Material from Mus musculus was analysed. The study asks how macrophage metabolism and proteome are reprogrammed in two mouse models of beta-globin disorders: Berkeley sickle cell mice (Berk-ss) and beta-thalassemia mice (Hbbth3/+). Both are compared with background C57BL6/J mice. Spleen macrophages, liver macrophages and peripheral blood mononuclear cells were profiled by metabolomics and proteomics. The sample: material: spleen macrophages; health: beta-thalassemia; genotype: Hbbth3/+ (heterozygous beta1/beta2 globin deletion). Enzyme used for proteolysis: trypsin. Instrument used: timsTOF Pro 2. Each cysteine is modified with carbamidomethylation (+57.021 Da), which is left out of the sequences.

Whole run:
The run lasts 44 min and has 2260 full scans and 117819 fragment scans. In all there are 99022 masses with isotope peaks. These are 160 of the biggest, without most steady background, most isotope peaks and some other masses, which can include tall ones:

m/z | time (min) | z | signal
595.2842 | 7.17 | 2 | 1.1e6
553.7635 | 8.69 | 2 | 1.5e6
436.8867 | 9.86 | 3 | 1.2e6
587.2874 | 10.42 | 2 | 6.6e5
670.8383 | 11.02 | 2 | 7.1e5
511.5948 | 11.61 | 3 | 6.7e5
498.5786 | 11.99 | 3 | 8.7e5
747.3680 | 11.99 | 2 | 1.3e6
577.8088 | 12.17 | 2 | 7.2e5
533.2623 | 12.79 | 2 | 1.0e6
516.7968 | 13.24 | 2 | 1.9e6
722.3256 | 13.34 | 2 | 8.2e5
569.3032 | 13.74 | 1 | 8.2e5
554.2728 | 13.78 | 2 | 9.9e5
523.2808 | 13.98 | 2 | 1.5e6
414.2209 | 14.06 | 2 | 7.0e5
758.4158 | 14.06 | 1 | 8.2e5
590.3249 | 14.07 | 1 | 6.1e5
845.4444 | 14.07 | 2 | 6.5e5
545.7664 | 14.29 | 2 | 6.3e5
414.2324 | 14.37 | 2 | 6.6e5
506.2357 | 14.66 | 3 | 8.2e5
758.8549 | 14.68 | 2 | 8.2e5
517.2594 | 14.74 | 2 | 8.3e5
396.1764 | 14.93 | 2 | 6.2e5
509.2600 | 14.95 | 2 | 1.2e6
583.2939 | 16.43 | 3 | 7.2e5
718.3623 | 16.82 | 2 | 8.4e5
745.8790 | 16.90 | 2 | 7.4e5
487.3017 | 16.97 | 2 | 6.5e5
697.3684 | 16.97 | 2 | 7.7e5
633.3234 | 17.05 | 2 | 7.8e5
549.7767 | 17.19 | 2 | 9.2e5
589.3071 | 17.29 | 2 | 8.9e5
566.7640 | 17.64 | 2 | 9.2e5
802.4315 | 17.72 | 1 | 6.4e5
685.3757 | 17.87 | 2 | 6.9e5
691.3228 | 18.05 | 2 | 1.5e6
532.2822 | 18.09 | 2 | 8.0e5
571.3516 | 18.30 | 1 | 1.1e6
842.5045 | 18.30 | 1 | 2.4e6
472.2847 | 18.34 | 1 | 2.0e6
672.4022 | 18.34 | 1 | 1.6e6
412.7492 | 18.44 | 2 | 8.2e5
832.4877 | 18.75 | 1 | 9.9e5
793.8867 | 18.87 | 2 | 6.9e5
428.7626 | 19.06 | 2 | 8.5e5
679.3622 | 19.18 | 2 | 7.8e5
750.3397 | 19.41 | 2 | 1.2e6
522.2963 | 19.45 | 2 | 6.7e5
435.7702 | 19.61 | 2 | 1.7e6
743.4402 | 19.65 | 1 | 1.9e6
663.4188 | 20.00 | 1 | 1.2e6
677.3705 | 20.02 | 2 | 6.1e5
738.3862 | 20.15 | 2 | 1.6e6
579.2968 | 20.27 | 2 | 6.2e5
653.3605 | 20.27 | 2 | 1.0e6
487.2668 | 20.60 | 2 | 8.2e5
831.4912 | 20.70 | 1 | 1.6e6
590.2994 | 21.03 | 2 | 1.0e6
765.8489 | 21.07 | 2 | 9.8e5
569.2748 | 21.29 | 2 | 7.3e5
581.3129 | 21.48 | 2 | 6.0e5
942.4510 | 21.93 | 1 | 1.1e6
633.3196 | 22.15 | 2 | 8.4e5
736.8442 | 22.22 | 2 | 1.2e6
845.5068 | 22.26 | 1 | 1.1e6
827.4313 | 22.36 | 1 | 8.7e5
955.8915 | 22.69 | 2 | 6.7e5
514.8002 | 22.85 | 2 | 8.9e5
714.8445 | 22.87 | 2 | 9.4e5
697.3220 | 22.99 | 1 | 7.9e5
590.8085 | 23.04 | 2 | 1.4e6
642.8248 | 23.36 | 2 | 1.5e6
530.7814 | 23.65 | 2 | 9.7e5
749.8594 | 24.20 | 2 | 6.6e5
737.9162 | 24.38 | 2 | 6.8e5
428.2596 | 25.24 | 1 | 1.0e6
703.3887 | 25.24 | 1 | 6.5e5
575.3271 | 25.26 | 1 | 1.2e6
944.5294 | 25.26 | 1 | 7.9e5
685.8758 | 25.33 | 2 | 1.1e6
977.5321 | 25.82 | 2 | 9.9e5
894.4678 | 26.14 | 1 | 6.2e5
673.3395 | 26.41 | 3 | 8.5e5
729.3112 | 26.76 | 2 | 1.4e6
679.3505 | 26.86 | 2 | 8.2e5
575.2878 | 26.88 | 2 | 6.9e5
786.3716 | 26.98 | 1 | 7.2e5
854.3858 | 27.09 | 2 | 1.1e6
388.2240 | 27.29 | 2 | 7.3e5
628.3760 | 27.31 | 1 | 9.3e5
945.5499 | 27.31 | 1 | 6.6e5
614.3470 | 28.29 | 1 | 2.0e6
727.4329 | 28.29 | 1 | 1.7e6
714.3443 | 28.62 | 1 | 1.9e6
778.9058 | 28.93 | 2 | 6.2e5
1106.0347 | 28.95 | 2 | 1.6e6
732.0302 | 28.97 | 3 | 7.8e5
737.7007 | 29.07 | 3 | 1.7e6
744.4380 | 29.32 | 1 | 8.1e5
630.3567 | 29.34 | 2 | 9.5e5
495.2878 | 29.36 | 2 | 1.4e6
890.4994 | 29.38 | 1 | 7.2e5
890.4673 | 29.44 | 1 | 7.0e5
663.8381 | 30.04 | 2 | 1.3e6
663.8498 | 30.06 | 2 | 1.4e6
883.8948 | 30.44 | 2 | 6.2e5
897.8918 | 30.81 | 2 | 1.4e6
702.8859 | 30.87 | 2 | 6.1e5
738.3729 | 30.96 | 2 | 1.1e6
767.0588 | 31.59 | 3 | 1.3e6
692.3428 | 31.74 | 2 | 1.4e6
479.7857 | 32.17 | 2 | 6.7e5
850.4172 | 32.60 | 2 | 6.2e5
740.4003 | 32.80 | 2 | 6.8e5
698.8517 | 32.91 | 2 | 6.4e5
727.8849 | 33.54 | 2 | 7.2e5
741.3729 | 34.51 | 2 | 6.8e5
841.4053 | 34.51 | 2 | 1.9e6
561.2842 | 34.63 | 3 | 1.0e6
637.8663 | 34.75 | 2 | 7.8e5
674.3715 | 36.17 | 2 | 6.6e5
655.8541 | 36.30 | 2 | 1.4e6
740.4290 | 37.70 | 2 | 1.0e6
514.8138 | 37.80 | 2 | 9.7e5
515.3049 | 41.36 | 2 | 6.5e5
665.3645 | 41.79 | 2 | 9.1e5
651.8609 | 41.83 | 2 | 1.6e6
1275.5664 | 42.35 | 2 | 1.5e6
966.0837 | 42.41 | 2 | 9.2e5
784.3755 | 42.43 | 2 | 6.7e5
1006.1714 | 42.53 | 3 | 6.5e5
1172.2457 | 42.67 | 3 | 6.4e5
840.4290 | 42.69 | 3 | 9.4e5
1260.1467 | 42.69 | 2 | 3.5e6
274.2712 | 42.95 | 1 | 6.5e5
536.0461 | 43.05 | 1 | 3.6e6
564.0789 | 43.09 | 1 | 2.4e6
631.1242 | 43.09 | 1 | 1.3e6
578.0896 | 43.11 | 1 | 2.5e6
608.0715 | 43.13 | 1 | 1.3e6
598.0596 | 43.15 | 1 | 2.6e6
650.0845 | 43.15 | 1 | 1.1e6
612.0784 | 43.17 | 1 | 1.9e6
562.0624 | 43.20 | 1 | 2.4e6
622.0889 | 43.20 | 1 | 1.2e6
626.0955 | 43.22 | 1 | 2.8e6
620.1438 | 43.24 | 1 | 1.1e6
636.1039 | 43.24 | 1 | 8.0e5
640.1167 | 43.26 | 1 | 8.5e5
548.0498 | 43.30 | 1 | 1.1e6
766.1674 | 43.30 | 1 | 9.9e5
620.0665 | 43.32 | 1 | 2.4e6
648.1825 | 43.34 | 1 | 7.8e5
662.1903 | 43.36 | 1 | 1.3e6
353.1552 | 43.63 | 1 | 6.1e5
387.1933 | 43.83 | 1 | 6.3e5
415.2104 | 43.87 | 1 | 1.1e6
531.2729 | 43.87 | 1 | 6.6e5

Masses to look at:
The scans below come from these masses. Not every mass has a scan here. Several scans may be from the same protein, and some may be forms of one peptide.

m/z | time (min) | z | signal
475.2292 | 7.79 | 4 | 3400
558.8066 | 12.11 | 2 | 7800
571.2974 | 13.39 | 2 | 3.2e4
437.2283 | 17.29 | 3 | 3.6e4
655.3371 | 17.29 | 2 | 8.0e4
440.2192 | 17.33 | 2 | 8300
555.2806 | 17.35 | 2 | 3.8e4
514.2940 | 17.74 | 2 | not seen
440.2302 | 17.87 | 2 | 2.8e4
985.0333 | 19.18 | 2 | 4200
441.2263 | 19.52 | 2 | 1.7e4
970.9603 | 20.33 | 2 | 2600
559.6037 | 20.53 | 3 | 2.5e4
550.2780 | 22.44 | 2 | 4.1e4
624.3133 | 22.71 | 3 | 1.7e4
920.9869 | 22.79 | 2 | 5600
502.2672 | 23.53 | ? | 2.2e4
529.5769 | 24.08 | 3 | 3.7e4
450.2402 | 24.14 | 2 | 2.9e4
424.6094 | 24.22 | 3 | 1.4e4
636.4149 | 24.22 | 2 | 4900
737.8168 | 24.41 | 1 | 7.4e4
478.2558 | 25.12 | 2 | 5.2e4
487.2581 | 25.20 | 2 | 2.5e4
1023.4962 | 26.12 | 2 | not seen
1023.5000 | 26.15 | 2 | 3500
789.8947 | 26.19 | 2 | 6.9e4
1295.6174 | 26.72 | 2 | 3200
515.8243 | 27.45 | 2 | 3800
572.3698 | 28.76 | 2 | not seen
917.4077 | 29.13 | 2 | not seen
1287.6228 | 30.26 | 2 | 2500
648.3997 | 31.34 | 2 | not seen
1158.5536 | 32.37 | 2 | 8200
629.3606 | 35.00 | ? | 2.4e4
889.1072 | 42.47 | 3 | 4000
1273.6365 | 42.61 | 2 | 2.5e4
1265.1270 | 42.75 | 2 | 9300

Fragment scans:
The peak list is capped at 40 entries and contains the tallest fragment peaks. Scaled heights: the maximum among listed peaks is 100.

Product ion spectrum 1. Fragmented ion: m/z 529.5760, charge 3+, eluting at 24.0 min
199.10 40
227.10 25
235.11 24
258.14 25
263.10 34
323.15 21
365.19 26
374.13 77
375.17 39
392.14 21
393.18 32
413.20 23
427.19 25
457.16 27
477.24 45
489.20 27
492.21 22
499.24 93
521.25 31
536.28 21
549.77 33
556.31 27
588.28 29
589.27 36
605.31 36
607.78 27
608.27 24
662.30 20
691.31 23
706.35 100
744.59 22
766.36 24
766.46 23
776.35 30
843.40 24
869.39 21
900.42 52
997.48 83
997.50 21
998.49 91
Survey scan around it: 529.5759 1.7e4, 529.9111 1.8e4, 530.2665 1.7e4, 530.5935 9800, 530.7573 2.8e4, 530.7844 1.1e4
What each peak is:
227.10	b2
393.18	internal TPGH
413.20	y7-H2O++
477.24	y4
489.20	b4
499.24	y9++
549.77	y10++
588.28	y5-NH3
605.31	y5
608.27	internal PGHTQS
706.35	y6
843.40	y7
900.42	y8
997.48	y9
998.49	y9 M+1
Candidates:
* PEFDTPGHTQSWGK, firm, 99%
Source protein: Beta-hexosaminidase subunit beta (Hexb, P20060)

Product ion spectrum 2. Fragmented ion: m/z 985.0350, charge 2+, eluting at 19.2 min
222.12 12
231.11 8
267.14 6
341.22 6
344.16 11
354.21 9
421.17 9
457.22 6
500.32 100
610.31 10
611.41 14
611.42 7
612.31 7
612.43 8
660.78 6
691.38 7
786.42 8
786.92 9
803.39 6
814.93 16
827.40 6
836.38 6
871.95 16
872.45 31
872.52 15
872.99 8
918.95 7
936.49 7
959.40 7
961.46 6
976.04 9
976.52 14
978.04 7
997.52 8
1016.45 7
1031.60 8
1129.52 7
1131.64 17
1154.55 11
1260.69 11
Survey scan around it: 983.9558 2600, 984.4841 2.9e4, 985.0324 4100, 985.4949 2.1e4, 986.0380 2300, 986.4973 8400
What each peak is:
341.22	b3
354.21	internal PQK
500.32	y4
610.31	b6
691.38	b7-H2O
786.42	y15++
786.92	y15++ M+1
814.93	y16++
871.95	y17++
872.45	y17++ M+1
872.52	y8
976.04	prec-H2O++
976.52	prec-NH3++
1131.64	y11
1260.69	y12
Candidates:
* LLNGPDVETGTSTAIPQKK, good, 90%
Source protein: Putative divalent cation/proton antiporter TMEM165 (Tmem165, P52875)

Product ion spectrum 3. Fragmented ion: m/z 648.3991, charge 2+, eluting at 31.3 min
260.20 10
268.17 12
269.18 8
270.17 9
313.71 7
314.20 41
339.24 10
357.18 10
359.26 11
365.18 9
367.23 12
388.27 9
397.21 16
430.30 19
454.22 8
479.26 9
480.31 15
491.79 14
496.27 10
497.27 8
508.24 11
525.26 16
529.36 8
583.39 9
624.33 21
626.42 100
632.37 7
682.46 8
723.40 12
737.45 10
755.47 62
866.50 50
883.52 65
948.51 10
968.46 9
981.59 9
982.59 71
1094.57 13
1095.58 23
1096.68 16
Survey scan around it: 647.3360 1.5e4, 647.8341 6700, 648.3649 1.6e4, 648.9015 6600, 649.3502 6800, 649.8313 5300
What each peak is:
260.20	y2
268.17	internal PVA
313.71	y6++
314.20	b3
357.18	internal VQE
359.26	y3
367.23	internal PVAV
397.21	internal EPVA
430.30	y4
454.22	internal VQEP
480.31	internal PVAVL
491.79	y9++
529.36	y5
626.42	y6
737.45	y7-H2O
755.47	y7
866.50	b8
883.52	y8
982.59	y9
Candidates:
* SLLVQEPVAVLK, firm, 99%
Source protein: Beta-hexosaminidase subunit beta (Hexb, P20060)

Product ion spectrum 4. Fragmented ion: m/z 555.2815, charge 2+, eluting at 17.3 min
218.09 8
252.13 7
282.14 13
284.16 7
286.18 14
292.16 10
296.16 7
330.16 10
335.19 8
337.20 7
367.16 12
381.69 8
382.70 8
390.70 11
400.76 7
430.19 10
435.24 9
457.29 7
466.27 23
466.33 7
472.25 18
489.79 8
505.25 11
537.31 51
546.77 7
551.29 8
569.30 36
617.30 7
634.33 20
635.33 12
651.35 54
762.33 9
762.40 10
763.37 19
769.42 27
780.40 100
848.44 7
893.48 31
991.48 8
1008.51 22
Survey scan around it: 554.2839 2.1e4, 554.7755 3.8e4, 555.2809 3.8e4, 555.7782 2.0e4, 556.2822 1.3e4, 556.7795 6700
What each peak is:
286.18	y2-NH3
292.16	internal YK
330.16	b3
390.70	y6++
466.27	y3
537.31	y4
546.77	prec-NH3++
634.33	y5-NH3
651.35	y5
763.37	y6-NH3
780.40	y6
893.48	y7
991.48	y8-NH3
1008.51	y8
Candidates:
* TDLENAYKR, firm, 99%
Source protein: Beta-hexosaminidase subunit beta (Hexb, P20060)

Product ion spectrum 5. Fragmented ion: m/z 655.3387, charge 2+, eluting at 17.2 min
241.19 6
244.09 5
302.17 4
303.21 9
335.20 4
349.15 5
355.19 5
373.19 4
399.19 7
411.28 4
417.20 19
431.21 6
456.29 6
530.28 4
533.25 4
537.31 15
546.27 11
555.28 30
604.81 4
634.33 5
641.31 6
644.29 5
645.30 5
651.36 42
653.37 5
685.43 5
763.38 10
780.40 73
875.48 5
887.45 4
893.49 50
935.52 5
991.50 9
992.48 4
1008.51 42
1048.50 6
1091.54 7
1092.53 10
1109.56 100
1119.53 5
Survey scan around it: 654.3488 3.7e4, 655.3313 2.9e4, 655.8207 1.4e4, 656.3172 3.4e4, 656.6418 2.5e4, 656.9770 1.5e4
Against scan 4, this peptide measures about 200.11 Da heavier. Shared peaks include that scan's y4, y5, y6, y7 and y8. Moved by the same mass: that scan's b3 to 530.28 (b5 here).
What each peak is:
244.09	internal EN
302.17	b3
303.21	y2
349.15	internal NAY
399.19	b4-H2O
417.20	b4
530.28	b5
537.31	y4
546.27	y9-H2O++
555.28	y9++
604.81	y10++
634.33	y5-NH3
641.31	b6-H2O
651.36	y5
763.38	y6-NH3
780.40	y6
875.48	y7-H2O
893.49	y7
991.50	y8-NH3
1008.51	y8
1091.54	y9-H2O
1092.53	y9-NH3
1109.56	y9
Candidates:
* TVTDLENAYKR, firm, 99%
Source protein: Beta-hexosaminidase subunit beta (Hexb, P20060)

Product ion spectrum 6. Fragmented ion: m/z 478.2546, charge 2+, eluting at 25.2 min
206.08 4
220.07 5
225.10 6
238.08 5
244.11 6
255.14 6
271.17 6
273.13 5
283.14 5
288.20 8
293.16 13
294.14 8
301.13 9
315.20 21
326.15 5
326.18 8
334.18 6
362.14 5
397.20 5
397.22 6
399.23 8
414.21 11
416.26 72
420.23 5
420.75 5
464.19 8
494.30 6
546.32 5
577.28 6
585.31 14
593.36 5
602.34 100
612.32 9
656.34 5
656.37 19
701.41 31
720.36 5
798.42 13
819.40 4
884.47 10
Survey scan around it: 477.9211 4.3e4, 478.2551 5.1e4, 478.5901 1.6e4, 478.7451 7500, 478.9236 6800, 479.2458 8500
What each peak is:
238.08	b3-NH3
244.11	internal WG
271.17	y2-NH3
283.14	internal NS(-18.01)V
288.20	y2
293.16	y5-NH3++
399.23	y4-NH3
414.21	internal VWGA
416.26	y4
585.31	y5-NH3
602.34	y5
701.41	y6
884.47	y8
Candidates:
* ANS(-18.01)VWGALR, good, 85%
Source protein: Beta-hexosaminidase subunit beta (Hexb, P20060)

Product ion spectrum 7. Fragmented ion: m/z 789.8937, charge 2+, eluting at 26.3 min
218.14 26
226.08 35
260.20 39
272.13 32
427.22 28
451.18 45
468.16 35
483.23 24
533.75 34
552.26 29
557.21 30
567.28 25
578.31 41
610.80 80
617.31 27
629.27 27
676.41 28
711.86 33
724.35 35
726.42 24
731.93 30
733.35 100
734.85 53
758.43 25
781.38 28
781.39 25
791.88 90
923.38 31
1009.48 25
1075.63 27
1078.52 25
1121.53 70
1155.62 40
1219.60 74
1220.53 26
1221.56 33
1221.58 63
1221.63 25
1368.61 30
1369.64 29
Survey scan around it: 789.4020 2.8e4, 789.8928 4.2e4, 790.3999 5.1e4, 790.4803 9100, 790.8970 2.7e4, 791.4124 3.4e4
What each peak is:
552.26	y9-NH3++
724.35	y12-H2O++
733.35	y12++
781.39	prec-NH3++
1220.53	b10
1221.58	y10
Candidates:
* LPFTNTEQECLVK, good, 90%
Source protein: Protein ELYS (Ahctf1, Q8CJF7)

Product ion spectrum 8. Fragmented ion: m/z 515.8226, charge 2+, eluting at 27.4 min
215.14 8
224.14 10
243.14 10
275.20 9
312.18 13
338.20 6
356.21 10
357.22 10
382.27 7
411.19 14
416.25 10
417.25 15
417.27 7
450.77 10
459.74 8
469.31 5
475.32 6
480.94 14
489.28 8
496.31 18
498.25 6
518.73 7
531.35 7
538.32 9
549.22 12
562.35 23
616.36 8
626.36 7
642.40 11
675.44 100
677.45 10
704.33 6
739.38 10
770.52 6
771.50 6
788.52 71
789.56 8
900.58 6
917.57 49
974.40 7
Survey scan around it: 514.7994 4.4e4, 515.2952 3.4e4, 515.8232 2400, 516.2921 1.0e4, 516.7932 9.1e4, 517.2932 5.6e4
What each peak is:
215.14	a2
243.14	b2
338.20	b3-H2O
356.21	b3
416.25	internal SSLK
450.77	y8-NH3++
469.31	b4
475.32	y4
538.32	b5-H2O
562.35	y5
675.44	y6
770.52	y7-H2O
771.50	y7-NH3
788.52	y7
917.57	y8
Candidates:
* LEIISSLKK, firm, 99%
Source protein: Beta-hexosaminidase subunit beta (Hexb, P20060)

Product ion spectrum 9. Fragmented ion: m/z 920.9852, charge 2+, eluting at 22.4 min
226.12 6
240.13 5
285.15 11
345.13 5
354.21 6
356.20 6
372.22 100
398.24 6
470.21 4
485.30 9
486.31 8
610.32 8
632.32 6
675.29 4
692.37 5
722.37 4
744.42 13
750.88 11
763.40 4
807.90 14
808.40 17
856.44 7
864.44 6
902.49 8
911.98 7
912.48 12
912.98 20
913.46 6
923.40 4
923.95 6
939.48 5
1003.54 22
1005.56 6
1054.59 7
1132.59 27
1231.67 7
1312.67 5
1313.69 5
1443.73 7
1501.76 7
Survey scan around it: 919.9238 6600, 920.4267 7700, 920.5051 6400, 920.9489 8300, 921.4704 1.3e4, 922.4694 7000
Compared with scan 2, the neutral mass is about 128.10 Da lighter. Recurring here: that scan's b6. Shifted by that mass, divided by the ion's charge: scan 2's y4 to 372.22 (y3 here), y8 to 744.42 (y7 here), y11 to 1003.54 (y10 here), y12 to 1132.59 (y11 here), y15++ to 722.37 (y14++ here).
What each peak is:
226.12	internal PQ
285.15	internal LNG
372.22	y3
398.24	b4
485.30	y4
610.32	b6
722.37	y14++
744.42	y7
750.88	y15++
807.90	y16++
808.40	y16++ M+1
864.44	y17++
902.49	y9
911.98	prec-H2O++
912.48	prec-NH3++
912.98	prec-NH3++ M+1
939.48	b9
1003.54	y10
1132.59	y11
1231.67	y12
1443.73	y14
Candidates:
* LLNGPDVETGTSTAIPQK, firm, 99%
Source protein: Putative divalent cation/proton antiporter TMEM165 (Tmem165, P52875)

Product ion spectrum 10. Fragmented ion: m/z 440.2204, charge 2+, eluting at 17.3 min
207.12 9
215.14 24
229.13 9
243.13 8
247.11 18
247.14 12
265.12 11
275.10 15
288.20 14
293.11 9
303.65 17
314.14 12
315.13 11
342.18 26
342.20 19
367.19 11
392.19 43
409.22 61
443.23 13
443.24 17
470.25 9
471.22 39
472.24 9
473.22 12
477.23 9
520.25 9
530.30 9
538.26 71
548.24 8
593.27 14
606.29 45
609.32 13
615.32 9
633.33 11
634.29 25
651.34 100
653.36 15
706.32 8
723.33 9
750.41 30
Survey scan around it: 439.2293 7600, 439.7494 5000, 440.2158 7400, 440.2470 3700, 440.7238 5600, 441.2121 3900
What each peak is: none
Candidates: unknown

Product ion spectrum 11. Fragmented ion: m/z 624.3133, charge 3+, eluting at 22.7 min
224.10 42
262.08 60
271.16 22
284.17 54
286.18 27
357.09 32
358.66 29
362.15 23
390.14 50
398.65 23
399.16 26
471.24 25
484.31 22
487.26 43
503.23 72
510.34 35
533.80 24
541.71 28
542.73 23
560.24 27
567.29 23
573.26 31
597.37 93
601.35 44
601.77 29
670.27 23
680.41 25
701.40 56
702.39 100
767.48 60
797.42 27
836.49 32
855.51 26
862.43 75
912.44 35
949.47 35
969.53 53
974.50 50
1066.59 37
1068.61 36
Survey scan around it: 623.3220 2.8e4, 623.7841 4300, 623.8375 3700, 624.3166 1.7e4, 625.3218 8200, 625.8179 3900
What each peak is:
262.08	b2
284.17	y2
362.15	a3
390.14	b3
503.23	b4
510.34	y4
533.80	y10++
597.37	y5
767.48	y7
836.49	y8-H2O
969.53	y9
1066.59	y10
Candidates:
* NM(+15.99)QLSNTPDSGISLLHK, firm, 99%
Source protein: Intersectin-2 (Itsn2, Q9Z0R6)

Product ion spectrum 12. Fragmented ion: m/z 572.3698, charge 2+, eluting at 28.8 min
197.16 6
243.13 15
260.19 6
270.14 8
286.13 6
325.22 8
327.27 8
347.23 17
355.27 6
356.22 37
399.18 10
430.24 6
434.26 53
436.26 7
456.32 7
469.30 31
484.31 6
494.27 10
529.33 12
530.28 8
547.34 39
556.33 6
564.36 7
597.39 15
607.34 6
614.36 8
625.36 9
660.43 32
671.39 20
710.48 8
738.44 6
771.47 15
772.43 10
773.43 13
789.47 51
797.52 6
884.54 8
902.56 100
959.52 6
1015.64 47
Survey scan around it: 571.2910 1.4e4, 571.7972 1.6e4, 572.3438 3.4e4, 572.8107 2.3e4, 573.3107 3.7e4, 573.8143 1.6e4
What each peak is:
243.13	internal LE
260.19	y2
327.27	a3
347.23	y3
355.27	b3
356.22	internal ILE
434.26	y4
456.32	a4
469.30	internal ILEI
484.31	b4
529.33	y5-H2O
547.34	y5
597.39	b5
660.43	y6
710.48	b6
771.47	y7-H2O
789.47	y7
797.52	b7
884.54	b8
902.56	y8
1015.64	y9
Candidates:
* KILEIISSLK, firm, 99%
Source protein: Beta-hexosaminidase subunit beta (Hexb, P20060)

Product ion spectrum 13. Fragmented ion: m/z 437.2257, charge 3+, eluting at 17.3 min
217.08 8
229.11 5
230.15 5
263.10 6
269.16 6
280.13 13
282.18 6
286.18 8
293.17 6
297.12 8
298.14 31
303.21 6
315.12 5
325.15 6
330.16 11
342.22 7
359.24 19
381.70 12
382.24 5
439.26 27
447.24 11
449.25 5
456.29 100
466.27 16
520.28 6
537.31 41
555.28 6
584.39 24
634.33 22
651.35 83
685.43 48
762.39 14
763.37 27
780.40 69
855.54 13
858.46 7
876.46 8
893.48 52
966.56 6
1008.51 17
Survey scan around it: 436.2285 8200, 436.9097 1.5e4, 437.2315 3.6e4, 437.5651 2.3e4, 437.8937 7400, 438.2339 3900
Same neutral mass as scan 5, in a different charge state and at about the same time. The peaks in common include scan 5's y2, y4, y5, y6, y7, y8 and y9++.
What each peak is:
217.08	internal TD
269.16	y4++
286.18	y2-NH3
303.21	y2
381.70	y6-H2O++
447.24	y7++
449.25	y3-NH3
466.27	y3
520.28	y4-NH3
537.31	y4
555.28	y9++
634.33	y5-NH3
651.35	y5
762.39	y6-H2O
763.37	y6-NH3
780.40	y6
876.46	y7-NH3
893.48	y7
1008.51	y8
Candidates:
* TVTDLENAYKR, firm, 99%
Source protein: Beta-hexosaminidase subunit beta (Hexb, P20060)

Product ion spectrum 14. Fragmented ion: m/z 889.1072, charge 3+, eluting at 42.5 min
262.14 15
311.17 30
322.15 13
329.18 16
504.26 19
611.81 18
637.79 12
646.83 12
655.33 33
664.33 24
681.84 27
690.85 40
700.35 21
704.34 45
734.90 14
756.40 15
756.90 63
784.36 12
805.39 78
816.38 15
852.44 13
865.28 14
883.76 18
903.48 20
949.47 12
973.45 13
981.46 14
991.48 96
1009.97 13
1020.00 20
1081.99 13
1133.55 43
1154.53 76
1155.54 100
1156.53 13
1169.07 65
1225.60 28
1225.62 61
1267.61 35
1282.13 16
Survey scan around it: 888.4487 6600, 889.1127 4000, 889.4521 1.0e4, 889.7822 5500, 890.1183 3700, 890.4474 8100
What each peak is:
262.14	y2
311.17	b3-H2O
329.18	b3
504.26	b9-H2O++
611.81	b11-H2O++
655.33	b12-H2O++
664.33	b12++
690.85	b13-H2O++
704.34	y6
756.40	b14++
805.39	y7
973.45	y8-H2O
991.48	y8
1133.55	y19++
1154.53	y9
1155.54	y9 M+1
1169.07	y20++
1225.62	y21++
1267.61	y10
Candidates:
* NTIALDFHLSQSALYWTDVVEDK, good, 90%
Source protein: Prolow-density lipoprotein receptor-related protein 1 (Lrp1, Q91ZX7)

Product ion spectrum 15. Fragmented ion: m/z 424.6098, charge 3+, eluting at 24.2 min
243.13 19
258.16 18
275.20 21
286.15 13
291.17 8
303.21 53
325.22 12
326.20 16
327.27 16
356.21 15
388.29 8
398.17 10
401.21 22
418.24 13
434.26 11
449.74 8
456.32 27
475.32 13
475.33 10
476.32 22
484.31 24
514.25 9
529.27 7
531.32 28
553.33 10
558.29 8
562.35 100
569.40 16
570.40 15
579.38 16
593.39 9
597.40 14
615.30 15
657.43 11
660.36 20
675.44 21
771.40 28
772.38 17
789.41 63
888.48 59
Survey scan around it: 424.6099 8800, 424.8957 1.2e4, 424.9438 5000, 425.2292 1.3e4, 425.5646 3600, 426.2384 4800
Relative to scan 12, this peptide measures about 128.08 Da heavier. Shared peaks include that scan's b4 and b5. Moved by the same mass: that scan's y4 to 562.35 (y5 here), y5 to 675.44 (y6 here).
What each peak is:
275.20	y2
388.29	y3
434.26	b8-NH3++
456.32	a4
484.31	b4
562.35	y5
569.40	a5
579.38	b5-H2O
597.40	b5
675.44	y6
Candidates:
* KILEIISSLKK, firm, 99%
Source protein: Beta-hexosaminidase subunit beta (Hexb, P20060)
Further peaks fit a co-eluting peptide: VVWVEEIDKR (3+, m/z 424.90): y2 303.21, y3 418.24, y5 660.36, y6 789.41, y7 888.48

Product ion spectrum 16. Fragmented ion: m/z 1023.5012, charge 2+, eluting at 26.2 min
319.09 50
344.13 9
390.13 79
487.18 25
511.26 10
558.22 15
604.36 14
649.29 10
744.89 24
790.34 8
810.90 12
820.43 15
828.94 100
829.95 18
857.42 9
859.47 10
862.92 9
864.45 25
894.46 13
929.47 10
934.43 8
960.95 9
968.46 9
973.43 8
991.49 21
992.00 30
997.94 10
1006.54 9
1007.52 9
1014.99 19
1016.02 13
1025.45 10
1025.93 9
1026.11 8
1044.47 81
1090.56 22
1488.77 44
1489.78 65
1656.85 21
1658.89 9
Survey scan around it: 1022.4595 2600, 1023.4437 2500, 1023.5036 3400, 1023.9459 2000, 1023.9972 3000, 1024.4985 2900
What each peak is:
319.09	b2
390.13	b3
487.18	b4
558.22	b5
604.36	y5
744.89	y13++
820.43	y15-NH3++
828.94	y15++
864.45	y16++
991.49	prec-CH4SO++
992.00	prec-CH4SO++ M+1
1014.99	prec-NH3++
1090.56	y9
1488.77	y13
1489.78	y13 M+1
1656.85	y15
Candidates:
* (+42.01)-M(+15.99)EAPAPSLTEEDLTEVKK, good, 90%
Source protein: B-cell lymphoma/leukemia 10 (Bcl10, Q9Z0H7)

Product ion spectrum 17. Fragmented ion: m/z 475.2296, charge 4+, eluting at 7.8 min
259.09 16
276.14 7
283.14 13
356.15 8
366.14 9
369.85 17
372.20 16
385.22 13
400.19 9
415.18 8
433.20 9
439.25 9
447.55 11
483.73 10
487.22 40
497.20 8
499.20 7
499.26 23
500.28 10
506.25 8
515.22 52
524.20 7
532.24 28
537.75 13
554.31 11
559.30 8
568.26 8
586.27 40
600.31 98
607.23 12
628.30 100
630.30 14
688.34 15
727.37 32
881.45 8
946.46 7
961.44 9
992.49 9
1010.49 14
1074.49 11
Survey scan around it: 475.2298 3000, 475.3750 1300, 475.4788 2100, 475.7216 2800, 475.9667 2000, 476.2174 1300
What each peak is:
385.22	b3
400.19	y6-NH3++
499.26	b4
515.22	internal DRNE
537.75	y8++
559.30	y4
586.27	y9++
600.31	a5
628.30	b5
688.34	y5
727.37	b6
881.45	y7-CH4SO
1010.49	y8-CH4SO
1074.49	y8
Candidates:
* IDRNEVPEEQEHM(+15.99)KK, firm, 99%
Source protein: 1-acyl-sn-glycerol-3-phosphate acyltransferase epsilon (Agpat5, Q9D1E8)

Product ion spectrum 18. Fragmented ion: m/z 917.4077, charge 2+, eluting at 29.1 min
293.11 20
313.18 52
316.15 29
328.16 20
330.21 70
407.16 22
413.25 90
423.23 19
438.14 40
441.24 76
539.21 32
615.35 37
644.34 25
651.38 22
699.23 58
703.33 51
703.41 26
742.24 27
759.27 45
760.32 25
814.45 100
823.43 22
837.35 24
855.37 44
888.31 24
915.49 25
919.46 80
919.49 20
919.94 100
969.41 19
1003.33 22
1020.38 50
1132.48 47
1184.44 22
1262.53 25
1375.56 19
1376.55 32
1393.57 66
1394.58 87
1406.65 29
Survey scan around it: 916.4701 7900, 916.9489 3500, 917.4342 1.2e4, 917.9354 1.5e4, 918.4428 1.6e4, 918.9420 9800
What each peak is:
313.18	b4
407.16	y3-H2O
413.25	a5
423.23	b5-H2O
441.24	b5
539.21	y4
651.38	b7
699.23	y5
814.45	b8
915.49	b9
1003.33	y8-NH3
1020.38	y8
1375.56	y11-H2O
1376.55	y11-NH3
1393.57	y11
1394.58	y11 M+1
Candidates:
* GIAAQPLYTGYCNYEN, good, 90%
Source protein: Beta-hexosaminidase subunit beta (Hexb, P20060)

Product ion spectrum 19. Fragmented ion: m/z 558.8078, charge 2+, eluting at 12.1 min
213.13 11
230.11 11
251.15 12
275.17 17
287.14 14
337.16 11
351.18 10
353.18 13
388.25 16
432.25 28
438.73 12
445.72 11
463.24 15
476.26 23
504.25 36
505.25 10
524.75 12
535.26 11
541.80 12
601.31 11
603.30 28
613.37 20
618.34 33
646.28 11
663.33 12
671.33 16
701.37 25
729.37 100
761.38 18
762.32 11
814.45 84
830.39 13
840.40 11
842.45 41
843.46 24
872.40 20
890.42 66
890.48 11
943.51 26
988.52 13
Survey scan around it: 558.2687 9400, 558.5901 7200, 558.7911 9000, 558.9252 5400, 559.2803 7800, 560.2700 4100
What each peak is:
275.17	y2
388.25	y3
476.26	a4
504.25	b4
601.31	b5
613.37	y5
729.37	b6
814.45	a7
842.45	b7
Candidates:
* FRAEPQLQK, good, 95%
Source protein: Beta-hexosaminidase subunit beta (Hexb, P20060)

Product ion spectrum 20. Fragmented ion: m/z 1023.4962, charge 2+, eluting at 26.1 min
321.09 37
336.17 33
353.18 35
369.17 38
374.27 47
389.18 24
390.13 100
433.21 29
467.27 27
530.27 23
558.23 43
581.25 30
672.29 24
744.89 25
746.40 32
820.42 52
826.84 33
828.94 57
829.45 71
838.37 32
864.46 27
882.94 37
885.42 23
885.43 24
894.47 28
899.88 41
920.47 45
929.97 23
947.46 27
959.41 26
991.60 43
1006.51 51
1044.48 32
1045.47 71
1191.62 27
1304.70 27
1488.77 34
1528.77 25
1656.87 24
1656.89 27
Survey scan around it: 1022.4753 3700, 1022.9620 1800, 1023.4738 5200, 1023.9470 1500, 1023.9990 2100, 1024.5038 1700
Same precursor as scan 16 and at about the same time. The peaks in common include that scan's b3, b5, y13, y13++, y15, y15++ and y16++.
What each peak is:
353.18	internal PAPS
374.27	y3
390.13	b3
558.23	b5
744.89	y13++
820.42	y15-NH3++
828.94	y15++
864.46	y16++
920.47	y17-NH3++
1191.62	y10
1304.70	y11
1488.77	y13
1656.87	y15
Candidates:
* (+42.01)-M(+15.99)EAPAPSLTEEDLTEVKK, good, 90%
Source protein: B-cell lymphoma/leukemia 10 (Bcl10, Q9Z0H7)

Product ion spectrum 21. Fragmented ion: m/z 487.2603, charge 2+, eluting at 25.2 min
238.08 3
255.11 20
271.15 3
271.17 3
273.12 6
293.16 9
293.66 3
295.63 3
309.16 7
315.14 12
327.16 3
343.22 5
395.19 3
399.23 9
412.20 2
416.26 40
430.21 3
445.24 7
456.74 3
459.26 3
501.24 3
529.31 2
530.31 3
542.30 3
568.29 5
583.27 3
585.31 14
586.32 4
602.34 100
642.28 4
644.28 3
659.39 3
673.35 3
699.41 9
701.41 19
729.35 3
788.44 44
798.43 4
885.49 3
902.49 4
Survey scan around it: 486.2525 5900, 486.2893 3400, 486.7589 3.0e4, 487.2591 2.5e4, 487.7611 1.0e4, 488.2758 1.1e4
Against scan 6, this peptide measures about 18.01 Da heavier. Recurring here: scan 6's y4, y5 and y6. Moved by the same mass: scan 6's y8 to 902.49.
What each peak is:
255.11	b3-H2O
273.12	b3
293.16	y5-NH3++
399.23	y4-NH3
416.26	y4
430.21	internal SVWG
585.31	y5-NH3
602.34	y5
701.41	y6
788.44	y7
902.49	y8
Candidates:
* ANSVWGALR, firm, 99%
Source protein: Beta-hexosaminidase subunit beta (Hexb, P20060)

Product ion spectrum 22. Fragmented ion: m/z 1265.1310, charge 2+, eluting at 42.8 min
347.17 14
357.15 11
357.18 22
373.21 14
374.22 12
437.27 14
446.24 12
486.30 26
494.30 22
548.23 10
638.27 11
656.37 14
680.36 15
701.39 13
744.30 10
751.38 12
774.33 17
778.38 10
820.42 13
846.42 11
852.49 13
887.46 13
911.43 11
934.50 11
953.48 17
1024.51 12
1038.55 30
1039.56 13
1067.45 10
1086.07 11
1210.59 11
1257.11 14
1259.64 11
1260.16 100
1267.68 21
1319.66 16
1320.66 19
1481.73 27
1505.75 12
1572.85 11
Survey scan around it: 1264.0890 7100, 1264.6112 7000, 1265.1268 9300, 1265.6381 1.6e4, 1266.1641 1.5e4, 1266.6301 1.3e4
What each peak is:
357.18	internal IGGE
437.27	b4
486.30	y4
494.30	b5
680.36	b7
701.39	y6
887.46	y8
911.43	b9
1024.51	b10
1210.59	b11
1319.66	y12
1320.66	y12 M+1
1505.75	y13
Candidates:
* (-17.03)-QLVIGGEACLWGEFVDATNLTPR, good, 90%
Source protein: Beta-hexosaminidase subunit beta (Hexb, P20060)

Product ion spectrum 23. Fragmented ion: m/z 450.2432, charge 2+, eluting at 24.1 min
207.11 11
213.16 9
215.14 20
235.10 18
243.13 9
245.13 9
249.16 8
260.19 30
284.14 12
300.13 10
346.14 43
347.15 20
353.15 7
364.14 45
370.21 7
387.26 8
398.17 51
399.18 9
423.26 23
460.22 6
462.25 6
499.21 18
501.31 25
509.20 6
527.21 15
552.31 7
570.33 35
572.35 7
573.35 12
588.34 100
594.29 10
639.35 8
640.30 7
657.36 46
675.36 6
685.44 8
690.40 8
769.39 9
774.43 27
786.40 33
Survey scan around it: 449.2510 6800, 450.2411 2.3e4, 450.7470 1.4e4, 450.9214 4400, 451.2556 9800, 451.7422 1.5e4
What each peak is:
215.14	a2
243.13	b2
260.19	y2
398.17	internal SFY
423.26	y3
527.21	internal ESFY
552.31	y4-H2O
570.33	y4
639.35	y5-H2O
640.30	b5
657.36	y5
786.40	y6
Candidates:
* LESFYIK, firm, 99%
Source protein: Beta-hexosaminidase subunit beta (Hexb, P20060)

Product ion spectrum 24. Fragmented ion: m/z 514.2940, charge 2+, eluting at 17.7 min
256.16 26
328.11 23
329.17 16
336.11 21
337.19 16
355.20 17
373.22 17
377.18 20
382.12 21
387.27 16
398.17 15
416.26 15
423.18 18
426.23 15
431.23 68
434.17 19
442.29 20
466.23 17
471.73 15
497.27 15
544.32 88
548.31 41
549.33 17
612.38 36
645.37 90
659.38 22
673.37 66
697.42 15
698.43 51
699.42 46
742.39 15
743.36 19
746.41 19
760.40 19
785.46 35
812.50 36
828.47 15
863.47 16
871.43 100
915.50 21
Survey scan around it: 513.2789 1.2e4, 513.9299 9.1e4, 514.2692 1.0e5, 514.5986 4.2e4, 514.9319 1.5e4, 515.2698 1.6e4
What each peak is:
387.27	y3
612.38	y5
699.42	y6
812.50	y7
Candidates:
* SQLSPQIVR, fair, 80%

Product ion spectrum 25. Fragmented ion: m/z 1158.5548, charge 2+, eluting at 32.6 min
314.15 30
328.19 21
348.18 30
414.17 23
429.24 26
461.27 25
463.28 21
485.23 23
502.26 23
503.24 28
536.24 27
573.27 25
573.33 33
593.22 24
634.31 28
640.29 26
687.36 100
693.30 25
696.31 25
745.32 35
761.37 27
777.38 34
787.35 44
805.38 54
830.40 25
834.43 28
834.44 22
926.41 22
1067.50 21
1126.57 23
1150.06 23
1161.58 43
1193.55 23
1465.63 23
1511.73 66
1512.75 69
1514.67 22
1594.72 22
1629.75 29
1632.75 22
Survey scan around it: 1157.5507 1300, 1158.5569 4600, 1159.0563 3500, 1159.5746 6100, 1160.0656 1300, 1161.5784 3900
What each peak is:
328.19	b3
348.18	y3
461.27	y4
640.29	b6-H2O
687.36	y6
777.38	a7
787.35	b7-H2O
805.38	b7
834.44	y7
1193.55	b10
1465.63	b13-NH3
1511.73	y13
1629.75	b14
Candidates:
* IVDDQSFPYQSTTFPELSNK, good, 90%
Source protein: Beta-hexosaminidase subunit beta (Hexb, P20060)

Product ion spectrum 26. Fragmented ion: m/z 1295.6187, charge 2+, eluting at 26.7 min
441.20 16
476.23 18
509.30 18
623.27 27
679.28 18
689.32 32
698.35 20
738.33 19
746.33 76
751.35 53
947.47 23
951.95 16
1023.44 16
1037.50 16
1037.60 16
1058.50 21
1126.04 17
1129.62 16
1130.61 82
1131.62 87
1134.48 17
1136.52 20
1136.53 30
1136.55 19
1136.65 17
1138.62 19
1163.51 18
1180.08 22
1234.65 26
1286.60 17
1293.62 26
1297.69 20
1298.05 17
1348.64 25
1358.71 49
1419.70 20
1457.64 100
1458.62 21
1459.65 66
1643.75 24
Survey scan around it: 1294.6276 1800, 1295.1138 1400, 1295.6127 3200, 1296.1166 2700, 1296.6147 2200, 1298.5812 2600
What each peak is:
689.32	y6
746.33	y7
751.35	b6
947.47	b8
1286.60	prec-H2O++
1643.75	y15
Candidates:
* LYQAM(+15.99)QPVYTSGIYNVGSENPSR, tentative, 60%
Source protein: Tensin-3 (Tns3, Q5SSZ5), if the peptide is right

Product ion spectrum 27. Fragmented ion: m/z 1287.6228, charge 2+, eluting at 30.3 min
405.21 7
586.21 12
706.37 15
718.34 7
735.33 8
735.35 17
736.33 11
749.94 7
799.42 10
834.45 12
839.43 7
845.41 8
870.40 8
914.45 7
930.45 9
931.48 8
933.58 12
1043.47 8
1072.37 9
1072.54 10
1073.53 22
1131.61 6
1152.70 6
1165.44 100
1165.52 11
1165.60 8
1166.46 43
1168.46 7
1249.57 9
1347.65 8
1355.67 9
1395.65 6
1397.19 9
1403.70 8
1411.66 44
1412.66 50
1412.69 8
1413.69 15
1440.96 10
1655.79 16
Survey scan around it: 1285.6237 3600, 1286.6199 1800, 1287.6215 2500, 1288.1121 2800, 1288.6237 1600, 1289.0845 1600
What each peak is:
405.21	b3
735.35	b6
845.41	y8
914.45	b8-NH3
931.48	b8
Candidates:
* LYQAMQPVYTSGIYNVGSENPSR, tentative, 60%
Source protein: Tensin-3 (Tns3, Q5SSZ5), if the peptide is right

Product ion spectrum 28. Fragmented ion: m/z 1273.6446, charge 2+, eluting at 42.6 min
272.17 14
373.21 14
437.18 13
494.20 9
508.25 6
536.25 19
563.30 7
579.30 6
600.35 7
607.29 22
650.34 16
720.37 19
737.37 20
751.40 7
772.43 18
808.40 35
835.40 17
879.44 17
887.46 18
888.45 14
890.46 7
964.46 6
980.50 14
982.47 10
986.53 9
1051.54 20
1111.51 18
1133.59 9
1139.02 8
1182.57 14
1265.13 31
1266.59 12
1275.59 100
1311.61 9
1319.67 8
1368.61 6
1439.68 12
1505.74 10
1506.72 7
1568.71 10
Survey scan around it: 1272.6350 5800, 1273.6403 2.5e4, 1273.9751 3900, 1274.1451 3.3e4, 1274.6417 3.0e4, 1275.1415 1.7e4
Relative to scan 22, this peptide measures about 17.03 Da heavier. The peaks in common include scan 22's y8, y12 and y13.
What each peak is:
272.17	y2
373.21	y3
600.35	y5
751.40	b8-NH3
772.43	y7
887.46	y8
986.53	y9
1133.59	y10
1265.13	prec-NH3++
1319.67	y12
1505.74	y13
Candidates:
* QLVIGGEACLWGEFVDATNLTPR, good, 90%
Source protein: Beta-hexosaminidase subunit beta (Hexb, P20060)

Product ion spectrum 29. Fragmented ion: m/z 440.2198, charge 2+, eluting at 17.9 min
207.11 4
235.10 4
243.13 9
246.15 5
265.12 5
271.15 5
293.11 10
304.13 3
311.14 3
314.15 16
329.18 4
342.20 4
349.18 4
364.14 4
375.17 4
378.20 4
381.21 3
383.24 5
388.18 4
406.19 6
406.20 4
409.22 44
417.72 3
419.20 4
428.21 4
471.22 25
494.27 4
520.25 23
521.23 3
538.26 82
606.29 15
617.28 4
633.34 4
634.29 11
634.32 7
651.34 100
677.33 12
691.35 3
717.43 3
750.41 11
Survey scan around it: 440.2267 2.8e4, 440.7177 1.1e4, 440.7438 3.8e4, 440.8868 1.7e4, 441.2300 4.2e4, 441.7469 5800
What each peak is: none
Candidates: no reliable match

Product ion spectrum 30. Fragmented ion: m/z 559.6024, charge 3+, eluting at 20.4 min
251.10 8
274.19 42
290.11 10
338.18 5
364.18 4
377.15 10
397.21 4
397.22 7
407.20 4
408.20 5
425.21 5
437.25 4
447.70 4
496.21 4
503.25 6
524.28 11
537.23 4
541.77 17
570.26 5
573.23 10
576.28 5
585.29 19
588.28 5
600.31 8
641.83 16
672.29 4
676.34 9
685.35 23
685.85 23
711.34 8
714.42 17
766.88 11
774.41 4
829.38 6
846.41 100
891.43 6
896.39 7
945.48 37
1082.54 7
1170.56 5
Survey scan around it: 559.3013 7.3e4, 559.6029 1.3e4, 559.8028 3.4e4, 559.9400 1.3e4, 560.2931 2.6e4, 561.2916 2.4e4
What each peak is:
251.10	internal SY
274.19	y2
290.11	b3-H2O
377.15	b4-H2O
407.20	b8-H2O++
425.21	internal SLSH
437.25	internal LSHV
503.25	y4
541.77	y9++
576.28	y10-H2O++
585.29	y10++
600.31	y5
641.83	y11++
676.34	y12-H2O++
685.35	y12++
685.85	y12++ M+1
766.88	y13++
829.38	y7-NH3
846.41	y7
945.48	y8
1082.54	y9
Candidates:
* GSYSLSHVYT(-18.01)PNDVR, good, 85%
Source protein: Beta-hexosaminidase subunit beta (Hexb, P20060)

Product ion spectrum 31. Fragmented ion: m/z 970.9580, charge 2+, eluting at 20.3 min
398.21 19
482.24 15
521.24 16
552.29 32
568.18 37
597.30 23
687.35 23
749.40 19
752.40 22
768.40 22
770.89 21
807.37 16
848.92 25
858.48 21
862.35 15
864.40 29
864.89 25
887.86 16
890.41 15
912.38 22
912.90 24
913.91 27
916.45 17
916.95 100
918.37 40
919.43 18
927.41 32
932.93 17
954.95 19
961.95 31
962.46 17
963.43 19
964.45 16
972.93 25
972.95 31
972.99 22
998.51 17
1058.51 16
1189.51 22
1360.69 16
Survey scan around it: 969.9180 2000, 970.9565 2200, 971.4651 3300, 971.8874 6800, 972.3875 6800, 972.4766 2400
What each peak is:
398.21	y4
552.29	y6
752.40	y8
807.37	y16++
864.40	y17++
912.90	y18-NH3++
961.95	prec-H2O++
1189.51	b11
Candidates:
* VNNGGCSNLCLLSPGGGHK, good, 90%
Source protein: Prolow-density lipoprotein receptor-related protein 1 (Lrp1, Q91ZX7)

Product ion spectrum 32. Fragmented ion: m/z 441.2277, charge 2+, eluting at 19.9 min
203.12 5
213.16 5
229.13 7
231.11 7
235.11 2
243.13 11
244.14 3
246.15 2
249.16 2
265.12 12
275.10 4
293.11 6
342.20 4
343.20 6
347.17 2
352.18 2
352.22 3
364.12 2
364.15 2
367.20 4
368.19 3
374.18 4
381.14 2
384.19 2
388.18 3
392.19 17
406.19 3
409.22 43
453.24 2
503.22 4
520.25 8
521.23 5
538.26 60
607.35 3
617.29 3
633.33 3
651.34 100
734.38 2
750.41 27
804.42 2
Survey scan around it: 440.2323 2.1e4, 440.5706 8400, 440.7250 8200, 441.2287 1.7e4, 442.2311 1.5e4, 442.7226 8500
What each peak is:
203.12	a2
229.13	y2-NH3
231.11	b2
235.11	internal YA
246.15	y2
265.12	internal EY-CO
275.10	internal EY-H2O
293.11	internal EY
342.20	internal VLE
364.15	internal EYA
367.20	y6-NH3++
388.18	internal LEY-H2O
392.19	y3-NH3
406.19	internal LEY
409.22	y3
520.25	y4-H2O
521.23	y4-NH3
538.26	y4
651.34	y5
750.41	y6
Candidates:
* MVLEYAR, firm, 99%
Source protein: Beta-hexosaminidase subunit beta (Hexb, P20060)

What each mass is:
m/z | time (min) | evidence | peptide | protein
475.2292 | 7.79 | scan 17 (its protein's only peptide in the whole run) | IDRNEVPEEQEHM(+15.99)KK | Agpat5 (rests on one peptide)
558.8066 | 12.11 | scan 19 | FRAEPQLQK | Hexb
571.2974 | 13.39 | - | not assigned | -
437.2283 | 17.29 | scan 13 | TVTDLENAYKR | Hexb
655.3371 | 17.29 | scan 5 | TVTDLENAYKR | Hexb
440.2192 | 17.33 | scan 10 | not assigned | -
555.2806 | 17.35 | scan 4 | TDLENAYKR | Hexb
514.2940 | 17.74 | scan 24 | SQLSPQIVR (uncertain) | -
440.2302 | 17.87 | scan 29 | not assigned | -
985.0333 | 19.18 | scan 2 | LLNGPDVETGTSTAIPQKK | Tmem165
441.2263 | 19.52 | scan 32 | MVLEYAR | Hexb
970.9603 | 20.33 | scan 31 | VNNGGCSNLCLLSPGGGHK | Lrp1
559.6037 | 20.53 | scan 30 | GSYSLSHVYT(-18.01)PNDVR | Hexb
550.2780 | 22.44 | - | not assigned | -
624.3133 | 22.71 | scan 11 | NM(+15.99)QLSNTPDSGISLLHK | Itsn2
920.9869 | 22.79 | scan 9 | LLNGPDVETGTSTAIPQK | Tmem165
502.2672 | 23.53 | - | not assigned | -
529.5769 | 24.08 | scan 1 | PEFDTPGHTQSWGK | Hexb
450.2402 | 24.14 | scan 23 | LESFYIK | Hexb
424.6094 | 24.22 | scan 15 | KILEIISSLKK | Hexb
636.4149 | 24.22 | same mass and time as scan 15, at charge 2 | KILEIISSLKK | Hexb
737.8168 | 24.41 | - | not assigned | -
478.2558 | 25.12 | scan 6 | ANS(-18.01)VWGALR | Hexb
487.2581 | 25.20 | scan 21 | ANSVWGALR | Hexb
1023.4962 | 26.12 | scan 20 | (+42.01)-M(+15.99)EAPAPSLTEEDLTEVKK | Bcl10
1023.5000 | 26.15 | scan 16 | (+42.01)-M(+15.99)EAPAPSLTEEDLTEVKK | Bcl10
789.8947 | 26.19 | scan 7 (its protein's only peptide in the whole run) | LPFTNTEQECLVK | Ahctf1 (rests on one peptide)
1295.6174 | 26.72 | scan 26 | LYQAM(+15.99)QPVYTSGIYNVGSENPSR (uncertain) | Tns3, if the peptide is right
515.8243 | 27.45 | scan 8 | LEIISSLKK | Hexb
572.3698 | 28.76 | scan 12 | KILEIISSLK | Hexb
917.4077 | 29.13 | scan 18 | GIAAQPLYTGYCNYEN | Hexb
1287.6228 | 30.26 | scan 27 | LYQAMQPVYTSGIYNVGSENPSR (uncertain) | Tns3, if the peptide is right
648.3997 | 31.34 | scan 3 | SLLVQEPVAVLK | Hexb
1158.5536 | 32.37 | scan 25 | IVDDQSFPYQSTTFPELSNK | Hexb
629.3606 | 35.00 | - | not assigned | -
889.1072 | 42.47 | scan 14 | NTIALDFHLSQSALYWTDVVEDK | Lrp1
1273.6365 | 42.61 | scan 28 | QLVIGGEACLWGEFVDATNLTPR | Hexb
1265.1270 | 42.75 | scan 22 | (-17.03)-QLVIGGEACLWGEFVDATNLTPR | Hexb

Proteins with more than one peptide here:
- Scans 1, 3, 4, 5, 6, 8, 12, 13, 15, 18, 19, 21, 22, 23, 25, 28, 30 and 32: 15 peptides of Beta-hexosaminidase subunit beta (Hexb, P20060). These scans cover residues 97-105, 129-149, 217-258, 266-279, 362-379, 458-480, 497-507 and 519-534 of its 536 residues.
- Scans 2 and 9: 2 peptides of Putative divalent cation/proton antiporter TMEM165 (Tmem165, P52875). These scans cover residues 209-227 of its 323 residues.
- Scans 14 and 31: 2 peptides of Prolow-density lipoprotein receptor-related protein 1 (Lrp1, Q91ZX7). These scans cover residues 1299-1321 and 3297-3315 of its 4545 residues.